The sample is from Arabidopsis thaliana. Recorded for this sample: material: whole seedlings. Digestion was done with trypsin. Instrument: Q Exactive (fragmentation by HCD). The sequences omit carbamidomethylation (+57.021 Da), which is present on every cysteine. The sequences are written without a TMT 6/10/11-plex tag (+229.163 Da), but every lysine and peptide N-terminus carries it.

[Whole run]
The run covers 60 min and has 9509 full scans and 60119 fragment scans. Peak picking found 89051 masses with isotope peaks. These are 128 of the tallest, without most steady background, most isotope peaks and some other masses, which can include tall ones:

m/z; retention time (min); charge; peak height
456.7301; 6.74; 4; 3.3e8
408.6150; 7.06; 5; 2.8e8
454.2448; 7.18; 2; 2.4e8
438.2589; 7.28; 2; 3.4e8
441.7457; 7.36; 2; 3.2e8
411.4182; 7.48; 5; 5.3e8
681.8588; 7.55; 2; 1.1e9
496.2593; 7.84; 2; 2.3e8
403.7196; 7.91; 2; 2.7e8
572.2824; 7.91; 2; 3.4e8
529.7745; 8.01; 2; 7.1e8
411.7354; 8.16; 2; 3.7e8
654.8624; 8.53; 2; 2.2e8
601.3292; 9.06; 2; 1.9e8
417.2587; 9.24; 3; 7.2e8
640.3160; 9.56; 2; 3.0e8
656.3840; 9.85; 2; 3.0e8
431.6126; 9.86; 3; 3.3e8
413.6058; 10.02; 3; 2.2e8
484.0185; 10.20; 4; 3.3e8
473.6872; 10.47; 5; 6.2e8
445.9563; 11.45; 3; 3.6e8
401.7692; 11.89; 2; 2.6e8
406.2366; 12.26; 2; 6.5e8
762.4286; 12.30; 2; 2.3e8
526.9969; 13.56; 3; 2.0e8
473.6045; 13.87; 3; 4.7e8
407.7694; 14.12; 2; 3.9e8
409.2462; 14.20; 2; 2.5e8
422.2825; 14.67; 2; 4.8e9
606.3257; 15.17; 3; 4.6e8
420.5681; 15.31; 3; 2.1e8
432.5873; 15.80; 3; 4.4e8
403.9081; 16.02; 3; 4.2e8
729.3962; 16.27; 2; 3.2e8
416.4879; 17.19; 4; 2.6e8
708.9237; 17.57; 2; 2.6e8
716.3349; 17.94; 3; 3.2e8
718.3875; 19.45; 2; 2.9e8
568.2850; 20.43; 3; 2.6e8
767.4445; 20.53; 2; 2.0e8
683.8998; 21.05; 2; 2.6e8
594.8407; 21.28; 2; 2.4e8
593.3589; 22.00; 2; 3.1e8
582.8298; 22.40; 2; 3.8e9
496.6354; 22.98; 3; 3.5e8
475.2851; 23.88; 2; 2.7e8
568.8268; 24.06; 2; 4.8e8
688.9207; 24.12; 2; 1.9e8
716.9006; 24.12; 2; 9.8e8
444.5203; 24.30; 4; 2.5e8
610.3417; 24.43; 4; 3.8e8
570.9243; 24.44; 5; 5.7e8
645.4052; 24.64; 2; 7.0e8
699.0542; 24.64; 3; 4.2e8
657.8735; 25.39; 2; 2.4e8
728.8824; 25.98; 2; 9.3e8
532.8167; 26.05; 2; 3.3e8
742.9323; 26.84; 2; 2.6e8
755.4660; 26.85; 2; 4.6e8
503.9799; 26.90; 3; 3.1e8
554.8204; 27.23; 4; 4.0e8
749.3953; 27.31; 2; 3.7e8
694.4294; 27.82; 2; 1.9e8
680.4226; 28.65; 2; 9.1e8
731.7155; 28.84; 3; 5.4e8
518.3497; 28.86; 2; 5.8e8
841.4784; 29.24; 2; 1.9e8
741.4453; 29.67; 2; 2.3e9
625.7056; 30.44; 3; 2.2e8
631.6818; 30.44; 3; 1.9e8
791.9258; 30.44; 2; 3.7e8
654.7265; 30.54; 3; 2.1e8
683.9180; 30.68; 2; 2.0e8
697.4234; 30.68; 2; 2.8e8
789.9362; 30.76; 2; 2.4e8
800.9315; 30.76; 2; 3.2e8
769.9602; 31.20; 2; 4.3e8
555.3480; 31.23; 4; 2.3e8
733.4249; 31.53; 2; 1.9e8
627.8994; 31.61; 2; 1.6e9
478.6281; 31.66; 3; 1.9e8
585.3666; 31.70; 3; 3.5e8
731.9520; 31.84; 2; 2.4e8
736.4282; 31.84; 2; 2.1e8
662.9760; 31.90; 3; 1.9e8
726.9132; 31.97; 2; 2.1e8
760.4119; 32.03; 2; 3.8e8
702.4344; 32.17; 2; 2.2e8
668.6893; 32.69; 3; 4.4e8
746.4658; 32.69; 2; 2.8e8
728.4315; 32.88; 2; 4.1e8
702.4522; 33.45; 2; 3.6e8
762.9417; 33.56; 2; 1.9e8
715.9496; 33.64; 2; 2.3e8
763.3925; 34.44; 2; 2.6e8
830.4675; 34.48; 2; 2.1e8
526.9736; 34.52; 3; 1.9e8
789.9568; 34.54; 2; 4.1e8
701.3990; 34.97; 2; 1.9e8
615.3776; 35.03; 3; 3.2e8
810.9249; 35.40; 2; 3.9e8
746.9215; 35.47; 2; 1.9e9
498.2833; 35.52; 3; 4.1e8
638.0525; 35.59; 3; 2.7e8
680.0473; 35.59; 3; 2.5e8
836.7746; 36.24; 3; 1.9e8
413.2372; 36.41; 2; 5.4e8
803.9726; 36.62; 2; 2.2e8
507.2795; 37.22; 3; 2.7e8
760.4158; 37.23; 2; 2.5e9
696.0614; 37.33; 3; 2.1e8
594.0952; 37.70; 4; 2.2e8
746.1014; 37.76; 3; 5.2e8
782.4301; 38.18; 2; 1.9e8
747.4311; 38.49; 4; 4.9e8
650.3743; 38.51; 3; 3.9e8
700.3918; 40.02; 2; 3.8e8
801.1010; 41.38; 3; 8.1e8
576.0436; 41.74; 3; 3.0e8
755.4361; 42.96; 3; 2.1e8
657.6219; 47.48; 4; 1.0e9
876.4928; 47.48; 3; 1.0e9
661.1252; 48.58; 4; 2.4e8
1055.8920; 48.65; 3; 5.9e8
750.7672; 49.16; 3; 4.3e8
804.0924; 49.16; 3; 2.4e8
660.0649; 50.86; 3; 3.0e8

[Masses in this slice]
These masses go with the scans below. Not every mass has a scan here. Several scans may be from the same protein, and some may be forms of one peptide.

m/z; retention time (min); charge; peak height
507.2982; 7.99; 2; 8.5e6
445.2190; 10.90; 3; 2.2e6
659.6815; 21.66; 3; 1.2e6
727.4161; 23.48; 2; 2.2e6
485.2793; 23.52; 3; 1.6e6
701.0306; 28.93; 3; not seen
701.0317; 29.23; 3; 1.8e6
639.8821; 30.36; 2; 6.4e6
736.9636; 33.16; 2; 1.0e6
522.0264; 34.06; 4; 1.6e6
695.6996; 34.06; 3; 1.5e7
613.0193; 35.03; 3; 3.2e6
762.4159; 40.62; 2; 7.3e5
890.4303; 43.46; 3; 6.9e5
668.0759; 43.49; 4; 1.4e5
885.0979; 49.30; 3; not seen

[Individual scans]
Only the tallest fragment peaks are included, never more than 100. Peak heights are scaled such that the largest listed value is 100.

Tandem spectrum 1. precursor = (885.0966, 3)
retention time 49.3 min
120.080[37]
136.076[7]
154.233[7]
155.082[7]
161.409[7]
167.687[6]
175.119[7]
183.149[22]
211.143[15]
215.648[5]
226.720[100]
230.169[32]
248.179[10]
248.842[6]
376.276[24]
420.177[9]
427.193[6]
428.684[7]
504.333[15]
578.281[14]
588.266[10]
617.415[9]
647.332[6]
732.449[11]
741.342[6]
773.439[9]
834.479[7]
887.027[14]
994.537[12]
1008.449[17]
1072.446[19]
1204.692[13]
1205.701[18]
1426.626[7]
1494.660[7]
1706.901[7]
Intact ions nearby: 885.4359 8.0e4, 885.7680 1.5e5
Call: M[Oxidation]SNYDTDVFMPIFDDIQK 99%
From: Alanine--tRNA ligase (ALATS, P36428)
Assignments:
376.276 y1
504.333 y2
617.415 y3
732.449 y4
994.537 y6
1204.692 y8
578.281 b3
741.342 b4
1072.446 b7
1008.449 b7-CH4SO
588.266 int(PIFDD)
120.080 imm F
136.076 imm Y
230.169 whole tag
1205.701 y8 13C

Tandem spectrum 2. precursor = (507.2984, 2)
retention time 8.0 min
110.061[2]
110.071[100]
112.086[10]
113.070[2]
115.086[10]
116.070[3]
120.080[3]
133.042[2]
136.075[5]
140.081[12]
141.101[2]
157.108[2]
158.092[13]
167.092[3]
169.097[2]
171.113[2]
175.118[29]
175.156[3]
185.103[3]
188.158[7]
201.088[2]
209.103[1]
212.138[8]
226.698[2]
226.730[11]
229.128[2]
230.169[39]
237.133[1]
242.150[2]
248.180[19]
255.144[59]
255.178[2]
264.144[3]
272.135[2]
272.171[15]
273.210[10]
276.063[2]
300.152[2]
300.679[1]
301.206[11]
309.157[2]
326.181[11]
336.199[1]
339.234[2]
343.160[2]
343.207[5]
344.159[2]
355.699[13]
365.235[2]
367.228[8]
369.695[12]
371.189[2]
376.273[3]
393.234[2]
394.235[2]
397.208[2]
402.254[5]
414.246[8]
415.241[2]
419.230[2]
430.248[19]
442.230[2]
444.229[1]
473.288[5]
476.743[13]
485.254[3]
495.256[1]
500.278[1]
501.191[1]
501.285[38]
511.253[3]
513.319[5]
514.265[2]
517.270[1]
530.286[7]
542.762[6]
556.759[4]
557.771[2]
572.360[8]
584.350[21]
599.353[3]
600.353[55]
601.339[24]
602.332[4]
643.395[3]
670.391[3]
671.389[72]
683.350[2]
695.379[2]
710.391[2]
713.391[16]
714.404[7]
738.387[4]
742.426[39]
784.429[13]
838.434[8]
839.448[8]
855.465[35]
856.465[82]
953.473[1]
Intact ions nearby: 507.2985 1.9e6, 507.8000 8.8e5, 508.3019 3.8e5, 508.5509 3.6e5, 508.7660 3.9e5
Call: AEAVAAPR 99%
From: Calnexin homolog 2 (At5g07340, Q38798)
Assignments:
175.118 y1
272.171 y2
343.207 y3
414.246 y4
584.350 y6
713.391 y7
301.206 b1
430.248 b2
501.285 b3
600.353 b4
671.389 b5
742.426 b6
157.108 y1-H2O
158.092 y1-NH3
255.144 y2-NH3
326.181 y3-NH3
695.379 y7-H2O
273.210 a1
402.254 a2
473.288 a3
572.360 a4
643.395 a5
141.101 int(AP-CO)
169.097 int(AP)
171.113 int(AV)
201.088 int(EA)
242.150 int(AVA)
300.152 int(EAV)
371.189 int(EAVA)
112.086 imm R-NH3
230.169 whole tag
714.404 y7 13C

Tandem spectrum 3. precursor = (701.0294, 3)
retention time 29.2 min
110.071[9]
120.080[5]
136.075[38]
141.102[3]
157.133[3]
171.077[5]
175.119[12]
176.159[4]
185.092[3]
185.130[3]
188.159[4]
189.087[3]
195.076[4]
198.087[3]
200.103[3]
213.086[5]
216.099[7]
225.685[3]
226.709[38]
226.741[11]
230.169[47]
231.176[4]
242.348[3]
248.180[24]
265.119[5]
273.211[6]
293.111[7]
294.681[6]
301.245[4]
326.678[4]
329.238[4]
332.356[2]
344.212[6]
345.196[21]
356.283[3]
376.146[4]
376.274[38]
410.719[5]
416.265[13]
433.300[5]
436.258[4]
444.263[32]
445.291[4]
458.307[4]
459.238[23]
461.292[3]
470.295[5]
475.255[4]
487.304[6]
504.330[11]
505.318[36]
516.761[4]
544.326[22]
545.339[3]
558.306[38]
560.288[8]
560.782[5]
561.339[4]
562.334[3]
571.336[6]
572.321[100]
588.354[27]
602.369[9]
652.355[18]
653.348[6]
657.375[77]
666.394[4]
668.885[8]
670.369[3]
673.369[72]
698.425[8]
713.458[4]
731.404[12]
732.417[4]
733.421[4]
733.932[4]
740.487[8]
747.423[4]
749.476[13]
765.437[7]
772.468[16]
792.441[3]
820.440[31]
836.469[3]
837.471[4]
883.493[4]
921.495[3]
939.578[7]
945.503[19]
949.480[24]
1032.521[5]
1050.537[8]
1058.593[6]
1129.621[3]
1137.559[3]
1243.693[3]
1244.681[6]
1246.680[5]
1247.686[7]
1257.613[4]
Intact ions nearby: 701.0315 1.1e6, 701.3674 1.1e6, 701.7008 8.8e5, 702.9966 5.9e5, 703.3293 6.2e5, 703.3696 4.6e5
Call: NDVVYETSQALM[Oxidation]EK 99%
From: Adenine nucleotide alpha hydrolases-like superfamily protein (RD2, Q94II5)
Assignments:
376.274 y1
505.318 y2
652.355 y3
326.678 y3++
765.437 y4
836.469 y5
344.212 b1
459.238 b2
558.306 b3
657.375 b4
820.440 b5
949.480 b6
1050.537 b7
1137.559 b8
487.304 y2-H2O
588.354 y3-CH4SO
294.681 y3-CH4SO++
747.423 y4-H2O
772.468 y5-CH4SO
1032.521 b7-H2O
792.441 a5
921.495 a6
136.075 imm Y
230.169 whole tag
231.176 whole tag 13C
653.348 y3 13C

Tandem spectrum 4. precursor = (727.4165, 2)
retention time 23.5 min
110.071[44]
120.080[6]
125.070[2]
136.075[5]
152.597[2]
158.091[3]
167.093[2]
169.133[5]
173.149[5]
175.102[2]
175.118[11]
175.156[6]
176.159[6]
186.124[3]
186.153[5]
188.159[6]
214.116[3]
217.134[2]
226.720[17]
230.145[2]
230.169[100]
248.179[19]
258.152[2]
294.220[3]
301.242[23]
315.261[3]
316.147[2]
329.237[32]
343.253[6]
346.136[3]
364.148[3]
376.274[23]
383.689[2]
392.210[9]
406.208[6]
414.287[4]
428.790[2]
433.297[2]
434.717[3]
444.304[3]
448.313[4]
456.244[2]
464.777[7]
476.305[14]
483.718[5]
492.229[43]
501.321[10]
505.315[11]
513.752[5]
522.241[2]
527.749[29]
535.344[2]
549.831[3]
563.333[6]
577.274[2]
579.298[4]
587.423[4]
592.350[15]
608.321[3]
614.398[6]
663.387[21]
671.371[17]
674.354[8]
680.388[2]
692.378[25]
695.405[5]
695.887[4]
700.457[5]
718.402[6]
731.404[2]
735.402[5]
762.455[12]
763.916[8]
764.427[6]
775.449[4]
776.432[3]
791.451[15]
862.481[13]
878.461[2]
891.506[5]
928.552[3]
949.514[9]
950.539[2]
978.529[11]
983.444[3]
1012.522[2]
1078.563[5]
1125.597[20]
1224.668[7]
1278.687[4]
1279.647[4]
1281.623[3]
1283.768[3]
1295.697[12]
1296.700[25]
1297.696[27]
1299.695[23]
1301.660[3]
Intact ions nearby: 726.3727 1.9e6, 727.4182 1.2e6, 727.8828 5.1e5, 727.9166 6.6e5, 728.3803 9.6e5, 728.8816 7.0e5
Call: VFSEVASEK 99%
From: TOM1-like protein 2 (TOL2, Q9LNC6)
Assignments:
376.274 y1
505.315 y2
592.350 y3
663.387 y4
762.455 y5
891.506 y6
978.529 y7
1125.597 y8
329.237 b1
476.305 b2
563.333 b3
692.378 b4
791.451 b5
862.481 b6
949.514 b7
1078.563 b8
301.242 a1
448.313 a2
535.344 a3
718.402 parent-H2O++
316.147 int(SEV)
346.136 int(FSE-H2O)
364.148 int(FSE)
120.080 imm F
230.169 whole tag

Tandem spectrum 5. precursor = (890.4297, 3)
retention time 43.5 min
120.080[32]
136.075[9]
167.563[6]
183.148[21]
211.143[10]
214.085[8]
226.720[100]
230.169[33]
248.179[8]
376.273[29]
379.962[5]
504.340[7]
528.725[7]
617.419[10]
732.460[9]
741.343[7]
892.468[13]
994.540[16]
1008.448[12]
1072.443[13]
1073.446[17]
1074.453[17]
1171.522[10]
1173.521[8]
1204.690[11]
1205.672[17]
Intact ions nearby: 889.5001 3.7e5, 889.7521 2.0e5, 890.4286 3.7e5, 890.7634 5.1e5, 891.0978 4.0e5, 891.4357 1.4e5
Against scan 1, this peptide measures about 16.00 Da heavier. The peaks in common include scan 1's b4, b7, y1, y2, y3, y4, y6 and y8.
Call: M[Oxidation]SNYDTDVFM[Oxidation]PIFDDIQK 99%
From: Alanine--tRNA ligase (ALATS, P36428)
Assignments:
376.273 y1
504.340 y2
617.419 y3
732.460 y4
994.540 y6
1204.690 y8
741.343 b4
1072.443 b7
1171.522 b8
1008.448 b7-CH4SO
120.080 imm F
136.075 imm Y
230.169 whole tag
1073.446 b7 13C
1074.453 b7 13C2

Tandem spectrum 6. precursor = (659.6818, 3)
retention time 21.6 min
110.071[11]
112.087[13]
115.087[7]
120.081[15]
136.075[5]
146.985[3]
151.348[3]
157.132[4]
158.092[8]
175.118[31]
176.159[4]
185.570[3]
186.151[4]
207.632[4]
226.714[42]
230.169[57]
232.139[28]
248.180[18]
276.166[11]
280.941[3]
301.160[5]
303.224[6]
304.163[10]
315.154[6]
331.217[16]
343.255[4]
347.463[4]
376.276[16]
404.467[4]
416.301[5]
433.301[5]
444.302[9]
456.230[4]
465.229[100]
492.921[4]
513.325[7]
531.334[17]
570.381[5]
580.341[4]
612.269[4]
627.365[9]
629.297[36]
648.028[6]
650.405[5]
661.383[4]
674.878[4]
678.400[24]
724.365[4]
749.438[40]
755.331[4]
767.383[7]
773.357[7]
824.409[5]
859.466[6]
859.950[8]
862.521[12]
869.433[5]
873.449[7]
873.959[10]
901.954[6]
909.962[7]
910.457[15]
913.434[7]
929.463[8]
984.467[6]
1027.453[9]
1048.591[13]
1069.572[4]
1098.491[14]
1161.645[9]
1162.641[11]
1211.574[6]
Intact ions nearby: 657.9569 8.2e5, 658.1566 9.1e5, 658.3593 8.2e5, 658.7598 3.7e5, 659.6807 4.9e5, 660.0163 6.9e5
Call: TLSFAIADGSRPGNEGR 99%
From: Alanine--tRNA ligase (ALATS, P36428)
Assignments:
175.118 y1
232.139 y2
629.297 y6
315.154 y6++
929.463 y9
465.229 y9++
767.383 y15++
331.217 b1
444.302 b2
531.334 b3
678.400 b4
749.438 b5
862.521 b6
1048.591 b8
674.878 b11++
873.449 b15++
901.954 b16++
158.092 y1-NH3
612.269 y6-NH3
456.230 y9-H2O++
1027.453 y10-NH3
1098.491 y11-NH3
1211.574 y12-NH3
513.325 b3-H2O
303.224 a1
416.301 a2
650.405 a4
301.160 int(GSR)
112.087 imm R-NH3
120.081 imm F
230.169 whole tag
873.959 b15++ 13C

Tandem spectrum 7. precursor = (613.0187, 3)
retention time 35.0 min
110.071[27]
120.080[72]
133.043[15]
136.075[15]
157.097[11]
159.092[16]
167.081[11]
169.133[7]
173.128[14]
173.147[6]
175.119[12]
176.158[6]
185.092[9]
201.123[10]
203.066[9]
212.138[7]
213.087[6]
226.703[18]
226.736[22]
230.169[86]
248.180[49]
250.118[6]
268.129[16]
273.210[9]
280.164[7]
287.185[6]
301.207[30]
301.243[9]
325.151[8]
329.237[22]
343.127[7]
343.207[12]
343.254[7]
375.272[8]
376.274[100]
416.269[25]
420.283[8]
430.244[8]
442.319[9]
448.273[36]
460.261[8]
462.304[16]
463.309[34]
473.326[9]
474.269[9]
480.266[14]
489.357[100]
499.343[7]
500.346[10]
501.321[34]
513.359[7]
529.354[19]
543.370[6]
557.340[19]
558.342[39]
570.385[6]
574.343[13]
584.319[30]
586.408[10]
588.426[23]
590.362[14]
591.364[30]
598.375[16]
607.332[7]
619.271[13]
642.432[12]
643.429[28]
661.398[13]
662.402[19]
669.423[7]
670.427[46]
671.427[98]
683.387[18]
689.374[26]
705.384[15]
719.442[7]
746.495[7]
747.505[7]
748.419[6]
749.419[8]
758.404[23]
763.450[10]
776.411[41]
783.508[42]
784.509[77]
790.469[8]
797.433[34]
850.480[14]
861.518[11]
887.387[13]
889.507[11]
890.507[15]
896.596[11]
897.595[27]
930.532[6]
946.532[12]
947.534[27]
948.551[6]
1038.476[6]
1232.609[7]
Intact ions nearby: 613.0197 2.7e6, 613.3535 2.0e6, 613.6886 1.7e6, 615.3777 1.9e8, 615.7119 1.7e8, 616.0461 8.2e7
Call: VSLCSLSDGTVLK 99%
From: Dipeptidyl peptidase IV-like protein (MOP9.8, Q9FNF6)
Assignments:
376.274 y1
489.357 y2
588.426 y3
746.495 y5
861.518 y6
948.551 y7
329.237 b1
416.269 b2
529.354 b3
689.374 b4
776.411 b5
889.507 b6
930.532 y7-H2O
758.404 b5-H2O
301.243 a1
748.419 a5
133.043 imm C(cam)
230.169 whole tag

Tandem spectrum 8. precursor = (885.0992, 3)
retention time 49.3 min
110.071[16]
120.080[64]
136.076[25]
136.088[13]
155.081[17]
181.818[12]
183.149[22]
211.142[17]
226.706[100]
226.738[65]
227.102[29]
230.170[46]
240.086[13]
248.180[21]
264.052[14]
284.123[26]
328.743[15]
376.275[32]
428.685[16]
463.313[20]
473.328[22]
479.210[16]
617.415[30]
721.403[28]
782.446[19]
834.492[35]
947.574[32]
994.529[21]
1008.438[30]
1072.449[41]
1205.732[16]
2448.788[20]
The same precursor as scan 1 and at about the same time. Shared peaks include that scan's b7, y1, y3 and y6.
Call: M[Oxidation]SNYDTDVFMPIFDDIQK 60%
From: Alanine--tRNA ligase (ALATS, P36428), if the peptide is right
Assignments:
376.275 y1
617.415 y3
994.529 y6
1072.449 b7
782.446 y11-H2O++
1008.438 b7-CH4SO
120.080 imm F
136.076 imm Y
230.170 whole tag

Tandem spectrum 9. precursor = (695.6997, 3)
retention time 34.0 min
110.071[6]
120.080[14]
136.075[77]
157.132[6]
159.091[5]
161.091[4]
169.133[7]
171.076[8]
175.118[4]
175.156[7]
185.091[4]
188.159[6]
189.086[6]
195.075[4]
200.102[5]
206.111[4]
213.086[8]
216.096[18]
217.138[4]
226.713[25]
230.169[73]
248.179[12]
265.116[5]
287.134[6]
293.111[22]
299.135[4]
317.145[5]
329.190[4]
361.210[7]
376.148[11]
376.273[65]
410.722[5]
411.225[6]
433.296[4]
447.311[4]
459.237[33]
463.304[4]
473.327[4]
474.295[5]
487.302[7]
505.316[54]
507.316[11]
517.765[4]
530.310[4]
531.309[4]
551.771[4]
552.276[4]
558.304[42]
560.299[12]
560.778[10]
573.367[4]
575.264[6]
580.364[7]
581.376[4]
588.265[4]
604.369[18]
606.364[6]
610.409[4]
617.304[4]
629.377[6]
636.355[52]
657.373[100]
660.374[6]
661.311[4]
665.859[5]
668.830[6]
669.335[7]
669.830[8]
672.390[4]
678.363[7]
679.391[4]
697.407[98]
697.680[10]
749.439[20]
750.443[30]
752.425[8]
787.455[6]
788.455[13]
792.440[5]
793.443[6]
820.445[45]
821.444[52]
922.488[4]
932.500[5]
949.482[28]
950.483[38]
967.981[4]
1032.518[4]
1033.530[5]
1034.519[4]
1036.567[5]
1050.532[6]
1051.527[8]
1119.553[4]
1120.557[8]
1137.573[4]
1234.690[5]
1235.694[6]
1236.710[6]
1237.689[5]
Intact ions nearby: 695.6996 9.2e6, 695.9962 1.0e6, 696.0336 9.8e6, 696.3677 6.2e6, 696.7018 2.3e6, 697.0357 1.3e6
Against scan 3, the neutral mass is about 15.99 Da lighter. The peaks in common include that scan's b2, b3, b4, b5, b6, b7, y1 and y2. Shifted by that mass: scan 3's y3 to 636.355, y4 to 749.439.
Call: NDVVYETSQALMEK 99%
From: Adenine nucleotide alpha hydrolases-like superfamily protein (RD2, Q94II5)
Assignments:
376.273 y1
505.316 y2
636.355 y3
749.439 y4
459.237 b2
558.304 b3
657.373 b4
820.445 b5
949.482 b6
1050.532 b7
487.302 y2-H2O
560.299 y8-NH3++
1032.518 b7-H2O
1119.553 b8-H2O
530.310 a3
629.377 a4
792.440 a5
161.091 int(TS-CO)
171.076 int(TS-H2O)
189.086 int(TS)
200.102 int(QA)
216.096 int(SQ)
265.116 int(YE-CO)
287.134 int(SQA)
293.111 int(YE)
299.135 int(TSQ-H2O)
317.145 int(TSQ)
136.075 imm Y
230.169 whole tag

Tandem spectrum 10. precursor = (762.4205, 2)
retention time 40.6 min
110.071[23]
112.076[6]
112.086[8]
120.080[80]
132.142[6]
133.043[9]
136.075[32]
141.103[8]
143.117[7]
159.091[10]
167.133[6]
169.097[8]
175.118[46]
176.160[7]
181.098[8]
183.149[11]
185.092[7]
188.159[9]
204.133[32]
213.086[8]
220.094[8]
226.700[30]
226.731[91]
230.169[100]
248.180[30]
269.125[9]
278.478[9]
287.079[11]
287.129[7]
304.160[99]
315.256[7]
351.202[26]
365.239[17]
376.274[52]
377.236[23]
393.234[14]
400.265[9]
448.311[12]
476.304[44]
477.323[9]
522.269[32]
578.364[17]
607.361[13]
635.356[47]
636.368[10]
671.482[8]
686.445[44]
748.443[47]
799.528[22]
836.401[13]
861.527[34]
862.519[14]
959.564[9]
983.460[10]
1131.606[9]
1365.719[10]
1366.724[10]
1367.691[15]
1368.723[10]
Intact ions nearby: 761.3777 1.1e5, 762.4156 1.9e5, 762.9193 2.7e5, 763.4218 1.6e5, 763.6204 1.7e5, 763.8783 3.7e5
Call: YELLIFPDER 85%
From: Dipeptidyl peptidase IV-like protein (MOP9.8, Q9FNF6)
Assignments:
175.118 y1
304.160 y2
1131.606 y9
393.234 b1
522.269 b2
635.356 b3
748.443 b4
861.527 b5
287.129 y2-NH3
365.239 a1
607.361 a3
112.086 imm R-NH3
120.080 imm F
136.075 imm Y
230.169 whole tag
636.368 b3 13C
862.519 b5 13C

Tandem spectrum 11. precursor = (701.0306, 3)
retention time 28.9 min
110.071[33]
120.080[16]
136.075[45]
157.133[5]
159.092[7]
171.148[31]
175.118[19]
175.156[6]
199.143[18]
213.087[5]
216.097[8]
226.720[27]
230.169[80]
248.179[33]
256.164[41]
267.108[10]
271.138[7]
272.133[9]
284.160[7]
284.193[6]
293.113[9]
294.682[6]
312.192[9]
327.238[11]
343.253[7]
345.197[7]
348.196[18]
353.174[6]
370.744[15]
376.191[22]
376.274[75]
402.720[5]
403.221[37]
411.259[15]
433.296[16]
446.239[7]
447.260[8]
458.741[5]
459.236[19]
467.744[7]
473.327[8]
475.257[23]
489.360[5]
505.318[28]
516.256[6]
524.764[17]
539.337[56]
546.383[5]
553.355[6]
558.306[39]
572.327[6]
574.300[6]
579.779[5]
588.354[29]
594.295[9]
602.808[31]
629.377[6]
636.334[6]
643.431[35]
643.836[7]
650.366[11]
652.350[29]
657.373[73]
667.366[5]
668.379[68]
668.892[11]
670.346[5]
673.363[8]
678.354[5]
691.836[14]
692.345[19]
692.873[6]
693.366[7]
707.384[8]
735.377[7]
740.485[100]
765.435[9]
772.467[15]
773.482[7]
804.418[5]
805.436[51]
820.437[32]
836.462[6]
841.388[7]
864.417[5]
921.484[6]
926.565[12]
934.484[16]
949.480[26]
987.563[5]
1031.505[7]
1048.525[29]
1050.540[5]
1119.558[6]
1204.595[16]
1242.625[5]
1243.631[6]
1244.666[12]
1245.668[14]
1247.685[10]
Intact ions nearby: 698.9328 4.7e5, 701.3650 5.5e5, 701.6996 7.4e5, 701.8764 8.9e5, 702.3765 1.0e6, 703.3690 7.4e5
Same precursor as scan 3 and at about the same time. Shared peaks include that scan's b3, b4, b5, b6, y1, y2, y3 and y4.
Call: NDVVYETSQALM[Oxidation]EK 99%
From: Adenine nucleotide alpha hydrolases-like superfamily protein (RD2, Q94II5)
Assignments:
376.274 y1
505.318 y2
652.350 y3
765.435 y4
459.236 b2
558.306 b3
657.373 b4
820.437 b5
949.480 b6
588.354 y3-CH4SO
772.467 y5-CH4SO
987.563 y7-CH4SO
629.377 a4
921.484 a6
136.075 imm Y
230.169 whole tag
773.482 y5-CH4SO 13C

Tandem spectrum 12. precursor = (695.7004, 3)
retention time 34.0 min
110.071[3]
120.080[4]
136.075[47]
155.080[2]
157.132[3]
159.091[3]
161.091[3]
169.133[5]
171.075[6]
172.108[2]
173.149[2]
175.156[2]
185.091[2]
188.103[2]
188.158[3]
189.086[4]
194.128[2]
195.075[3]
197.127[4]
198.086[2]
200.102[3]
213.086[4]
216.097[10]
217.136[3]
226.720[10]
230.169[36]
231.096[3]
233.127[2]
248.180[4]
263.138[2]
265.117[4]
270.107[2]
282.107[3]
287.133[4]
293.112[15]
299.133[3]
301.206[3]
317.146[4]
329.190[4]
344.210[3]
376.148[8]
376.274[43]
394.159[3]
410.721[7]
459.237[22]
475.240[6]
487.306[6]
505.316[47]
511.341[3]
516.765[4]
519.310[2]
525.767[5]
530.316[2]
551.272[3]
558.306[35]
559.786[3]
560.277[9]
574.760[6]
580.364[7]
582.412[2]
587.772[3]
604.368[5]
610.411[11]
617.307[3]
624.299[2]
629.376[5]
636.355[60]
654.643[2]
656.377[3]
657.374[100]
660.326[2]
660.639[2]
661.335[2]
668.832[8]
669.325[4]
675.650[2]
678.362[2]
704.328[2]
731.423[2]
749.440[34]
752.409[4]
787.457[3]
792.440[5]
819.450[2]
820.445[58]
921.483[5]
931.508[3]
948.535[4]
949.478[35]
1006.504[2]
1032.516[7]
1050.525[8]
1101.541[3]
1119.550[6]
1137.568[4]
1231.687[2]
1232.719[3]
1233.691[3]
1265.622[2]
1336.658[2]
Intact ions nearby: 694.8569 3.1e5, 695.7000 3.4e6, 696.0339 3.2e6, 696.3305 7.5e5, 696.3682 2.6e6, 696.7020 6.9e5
The same precursor as scan 9 and at about the same time. Recurring here: that scan's b3, b4, b6, b7, y1, y2, y3 and y4.
Call: NDVVYETSQALMEK 99%
From: Adenine nucleotide alpha hydrolases-like superfamily protein (RD2, Q94II5)
Assignments:
376.274 y1
505.316 y2
636.355 y3
749.440 y4
948.535 y6
344.210 b1
459.237 b2
558.306 b3
657.374 b4
949.478 b6
1050.525 b7
1265.622 b9
1336.658 b10
487.306 y2-H2O
731.423 y4-H2O
1032.516 b7-H2O
1119.550 b8-H2O
530.316 a3
629.376 a4
921.483 a6
161.091 int(TS-CO)
171.075 int(TS-H2O)
172.108 int(QA-CO)
188.103 int(SQ-CO)
189.086 int(TS)
198.086 int(SQ-H2O)
200.102 int(QA)
213.086 int(ET-H2O)
216.097 int(SQ)
231.096 int(ET)
263.138 int(VY)
265.117 int(YE-CO)
287.133 int(SQA)
293.112 int(YE)
299.133 int(TSQ-H2O)
317.146 int(TSQ)
376.148 int(YET-H2O)
394.159 int(YET)
136.075 imm Y
230.169 whole tag

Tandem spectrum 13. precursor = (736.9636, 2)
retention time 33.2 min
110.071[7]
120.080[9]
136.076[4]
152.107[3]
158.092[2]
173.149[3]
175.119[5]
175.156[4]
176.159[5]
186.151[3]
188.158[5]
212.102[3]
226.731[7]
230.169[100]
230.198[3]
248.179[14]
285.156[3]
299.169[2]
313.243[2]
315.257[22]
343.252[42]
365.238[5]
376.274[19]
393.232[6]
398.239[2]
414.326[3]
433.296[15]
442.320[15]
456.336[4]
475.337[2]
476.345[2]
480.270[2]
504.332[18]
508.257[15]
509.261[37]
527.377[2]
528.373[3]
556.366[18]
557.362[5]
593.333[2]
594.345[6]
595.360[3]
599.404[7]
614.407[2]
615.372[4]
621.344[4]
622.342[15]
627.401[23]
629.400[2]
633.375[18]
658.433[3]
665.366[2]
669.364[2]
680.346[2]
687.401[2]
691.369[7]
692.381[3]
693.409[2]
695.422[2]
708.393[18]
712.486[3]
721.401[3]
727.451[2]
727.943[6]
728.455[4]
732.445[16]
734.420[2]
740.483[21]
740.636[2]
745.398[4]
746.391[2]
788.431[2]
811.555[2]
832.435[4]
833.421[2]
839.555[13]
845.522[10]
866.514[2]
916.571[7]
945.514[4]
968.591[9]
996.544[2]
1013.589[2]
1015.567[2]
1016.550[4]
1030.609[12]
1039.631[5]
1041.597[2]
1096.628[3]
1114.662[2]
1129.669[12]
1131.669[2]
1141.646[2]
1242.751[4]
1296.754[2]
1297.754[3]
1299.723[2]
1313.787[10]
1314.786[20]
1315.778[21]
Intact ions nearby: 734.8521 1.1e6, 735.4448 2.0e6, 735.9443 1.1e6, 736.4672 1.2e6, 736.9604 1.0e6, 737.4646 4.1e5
Call: LVNALVEAGK via the M+1 peak 99%
From: Dipeptidyl peptidase IV-like protein (MOP9.8, Q9FNF6)
Assignments:
376.274 y1
433.296 y2
504.332 y3
633.375 y4
732.445 y5
845.522 y6
916.571 y7
1030.609 y8
1129.669 y9
343.252 b1
442.320 b2
556.366 b3
627.401 b4
740.483 b5
839.555 b6
968.591 b7
1039.631 b8
615.372 y4-H2O
1013.589 y8-NH3
315.257 a1
414.326 a2
528.373 a3
599.404 a4
712.486 a5
811.555 a6
727.451 parent-H2O++
727.943 parent-NH3++
285.156 int(VNA)
299.169 int(NAL)
398.239 int(VNAL)
230.169 whole tag
557.362 b3 13C
728.455 parent-NH3++ 13C

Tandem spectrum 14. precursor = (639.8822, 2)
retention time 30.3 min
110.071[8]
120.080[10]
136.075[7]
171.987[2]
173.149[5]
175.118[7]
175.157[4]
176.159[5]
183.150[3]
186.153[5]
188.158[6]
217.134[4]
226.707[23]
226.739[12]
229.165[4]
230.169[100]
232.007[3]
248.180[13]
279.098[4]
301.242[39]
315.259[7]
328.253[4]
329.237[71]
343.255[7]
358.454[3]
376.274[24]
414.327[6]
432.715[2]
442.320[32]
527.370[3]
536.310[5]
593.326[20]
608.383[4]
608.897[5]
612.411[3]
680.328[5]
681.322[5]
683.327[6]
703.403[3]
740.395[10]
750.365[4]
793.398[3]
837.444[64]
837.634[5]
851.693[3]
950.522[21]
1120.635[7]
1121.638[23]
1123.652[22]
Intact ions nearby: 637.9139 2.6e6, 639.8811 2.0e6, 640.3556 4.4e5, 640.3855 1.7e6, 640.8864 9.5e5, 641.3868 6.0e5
Call: VLPFGCK 99%
From: Alanine--tRNA ligase (ALATS, P36428)
Assignments:
376.274 y1
536.310 y2
593.326 y3
740.395 y4
837.444 y5
950.522 y6
329.237 b1
442.320 b2
301.242 a1
414.327 a2
120.080 imm F
230.169 whole tag

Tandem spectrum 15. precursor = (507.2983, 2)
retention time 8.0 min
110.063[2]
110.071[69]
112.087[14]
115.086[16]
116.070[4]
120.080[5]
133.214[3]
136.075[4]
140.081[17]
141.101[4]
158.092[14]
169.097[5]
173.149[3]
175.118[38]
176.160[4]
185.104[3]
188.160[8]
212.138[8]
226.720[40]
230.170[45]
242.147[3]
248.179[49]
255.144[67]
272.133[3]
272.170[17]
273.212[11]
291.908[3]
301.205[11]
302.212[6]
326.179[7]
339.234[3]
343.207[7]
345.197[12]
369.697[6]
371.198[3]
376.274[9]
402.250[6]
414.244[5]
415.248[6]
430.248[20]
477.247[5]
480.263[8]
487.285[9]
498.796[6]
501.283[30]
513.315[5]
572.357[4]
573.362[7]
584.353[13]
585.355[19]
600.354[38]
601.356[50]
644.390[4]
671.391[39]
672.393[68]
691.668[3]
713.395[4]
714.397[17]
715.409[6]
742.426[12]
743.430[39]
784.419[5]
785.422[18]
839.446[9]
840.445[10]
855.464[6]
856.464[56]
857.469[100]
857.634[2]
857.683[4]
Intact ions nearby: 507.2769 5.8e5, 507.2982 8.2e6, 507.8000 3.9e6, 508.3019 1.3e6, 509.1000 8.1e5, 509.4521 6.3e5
Same precursor as scan 2 and at about the same time. The peaks in common include that scan's b5, b6, y1, y2, y3, y4, y6 and y7.
Call: AEAVAAPR 99%
From: Calnexin homolog 2 (At5g07340, Q38798)
Assignments:
175.118 y1
272.170 y2
343.207 y3
414.244 y4
513.315 y5
584.353 y6
713.395 y7
301.205 b1
430.248 b2
501.283 b3
600.354 b4
671.391 b5
742.426 b6
158.092 y1-NH3
255.144 y2-NH3
326.179 y3-NH3
273.212 a1
402.250 a2
572.357 a4
242.147 int(AVA)
112.087 imm R-NH3
230.170 whole tag

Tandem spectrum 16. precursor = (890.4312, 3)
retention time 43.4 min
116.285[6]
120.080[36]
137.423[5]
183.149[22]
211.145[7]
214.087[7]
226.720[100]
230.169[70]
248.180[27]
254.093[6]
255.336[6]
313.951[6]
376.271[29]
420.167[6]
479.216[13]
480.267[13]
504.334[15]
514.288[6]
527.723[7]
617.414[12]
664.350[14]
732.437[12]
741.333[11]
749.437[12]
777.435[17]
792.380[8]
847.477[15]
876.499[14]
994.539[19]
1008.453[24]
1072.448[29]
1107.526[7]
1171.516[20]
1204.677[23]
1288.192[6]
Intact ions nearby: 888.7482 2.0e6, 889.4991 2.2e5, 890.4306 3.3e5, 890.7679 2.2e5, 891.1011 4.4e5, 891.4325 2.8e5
The same precursor as scan 5 and at about the same time. Recurring here: scan 5's b4, b7, b8, y1, y2, y3, y6 and y8.
Call: M[Oxidation]SNYDTDVFM[Oxidation]PIFDDIQK 99%
From: Alanine--tRNA ligase (ALATS, P36428)
Assignments:
376.271 y1
504.334 y2
617.414 y3
732.437 y4
847.477 y5
994.539 y6
1204.677 y8
741.333 b4
1072.448 b7
1171.516 b8
514.288 b3-CH4SO
792.380 b5-CH4SO
1008.453 b7-CH4SO
1107.526 b8-CH4SO
120.080 imm F
230.169 whole tag

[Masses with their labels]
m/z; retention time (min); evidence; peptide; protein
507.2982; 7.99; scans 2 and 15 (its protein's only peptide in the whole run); AEAVAAPR; At5g07340 (rests on one peptide)
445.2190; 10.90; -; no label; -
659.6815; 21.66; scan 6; TLSFAIADGSRPGNEGR; ALATS
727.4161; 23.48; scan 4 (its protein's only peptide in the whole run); VFSEVASEK; TOL2 (rests on one peptide)
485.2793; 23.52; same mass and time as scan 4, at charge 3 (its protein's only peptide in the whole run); VFSEVASEK; TOL2 (rests on one peptide)
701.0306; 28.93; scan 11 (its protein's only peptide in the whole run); NDVVYETSQALM[Oxidation]EK; RD2 (rests on one peptide)
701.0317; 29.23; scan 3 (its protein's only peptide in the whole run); NDVVYETSQALM[Oxidation]EK; RD2 (rests on one peptide)
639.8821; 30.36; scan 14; VLPFGCK; ALATS
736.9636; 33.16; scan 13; LVNALVEAGK via the M+1 peak; MOP9.8
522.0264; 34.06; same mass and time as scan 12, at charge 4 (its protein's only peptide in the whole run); NDVVYETSQALMEK; RD2 (rests on one peptide)
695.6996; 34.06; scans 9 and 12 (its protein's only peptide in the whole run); NDVVYETSQALMEK; RD2 (rests on one peptide)
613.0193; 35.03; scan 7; VSLCSLSDGTVLK; MOP9.8
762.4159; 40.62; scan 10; YELLIFPDER; MOP9.8
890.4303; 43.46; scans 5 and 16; M[Oxidation]SNYDTDVFM[Oxidation]PIFDDIQK; ALATS
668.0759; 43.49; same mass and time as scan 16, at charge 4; M[Oxidation]SNYDTDVFM[Oxidation]PIFDDIQK; ALATS
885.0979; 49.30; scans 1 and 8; M[Oxidation]SNYDTDVFMPIFDDIQK; ALATS

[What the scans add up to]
- Scans 1, 5, 6, 14 and 16: 3 peptides of Alanine--tRNA ligase (ALATS, P36428). These scans cover residues 219-225, 308-325 and 357-373 of its 1003 residues. Scan 8 may belong here too.
- Scans 7, 10 and 13: 3 peptides of Dipeptidyl peptidase IV-like protein (MOP9.8, Q9FNF6). These scans cover residues 460-472, 702-711 and 713-722 of its 746 residues.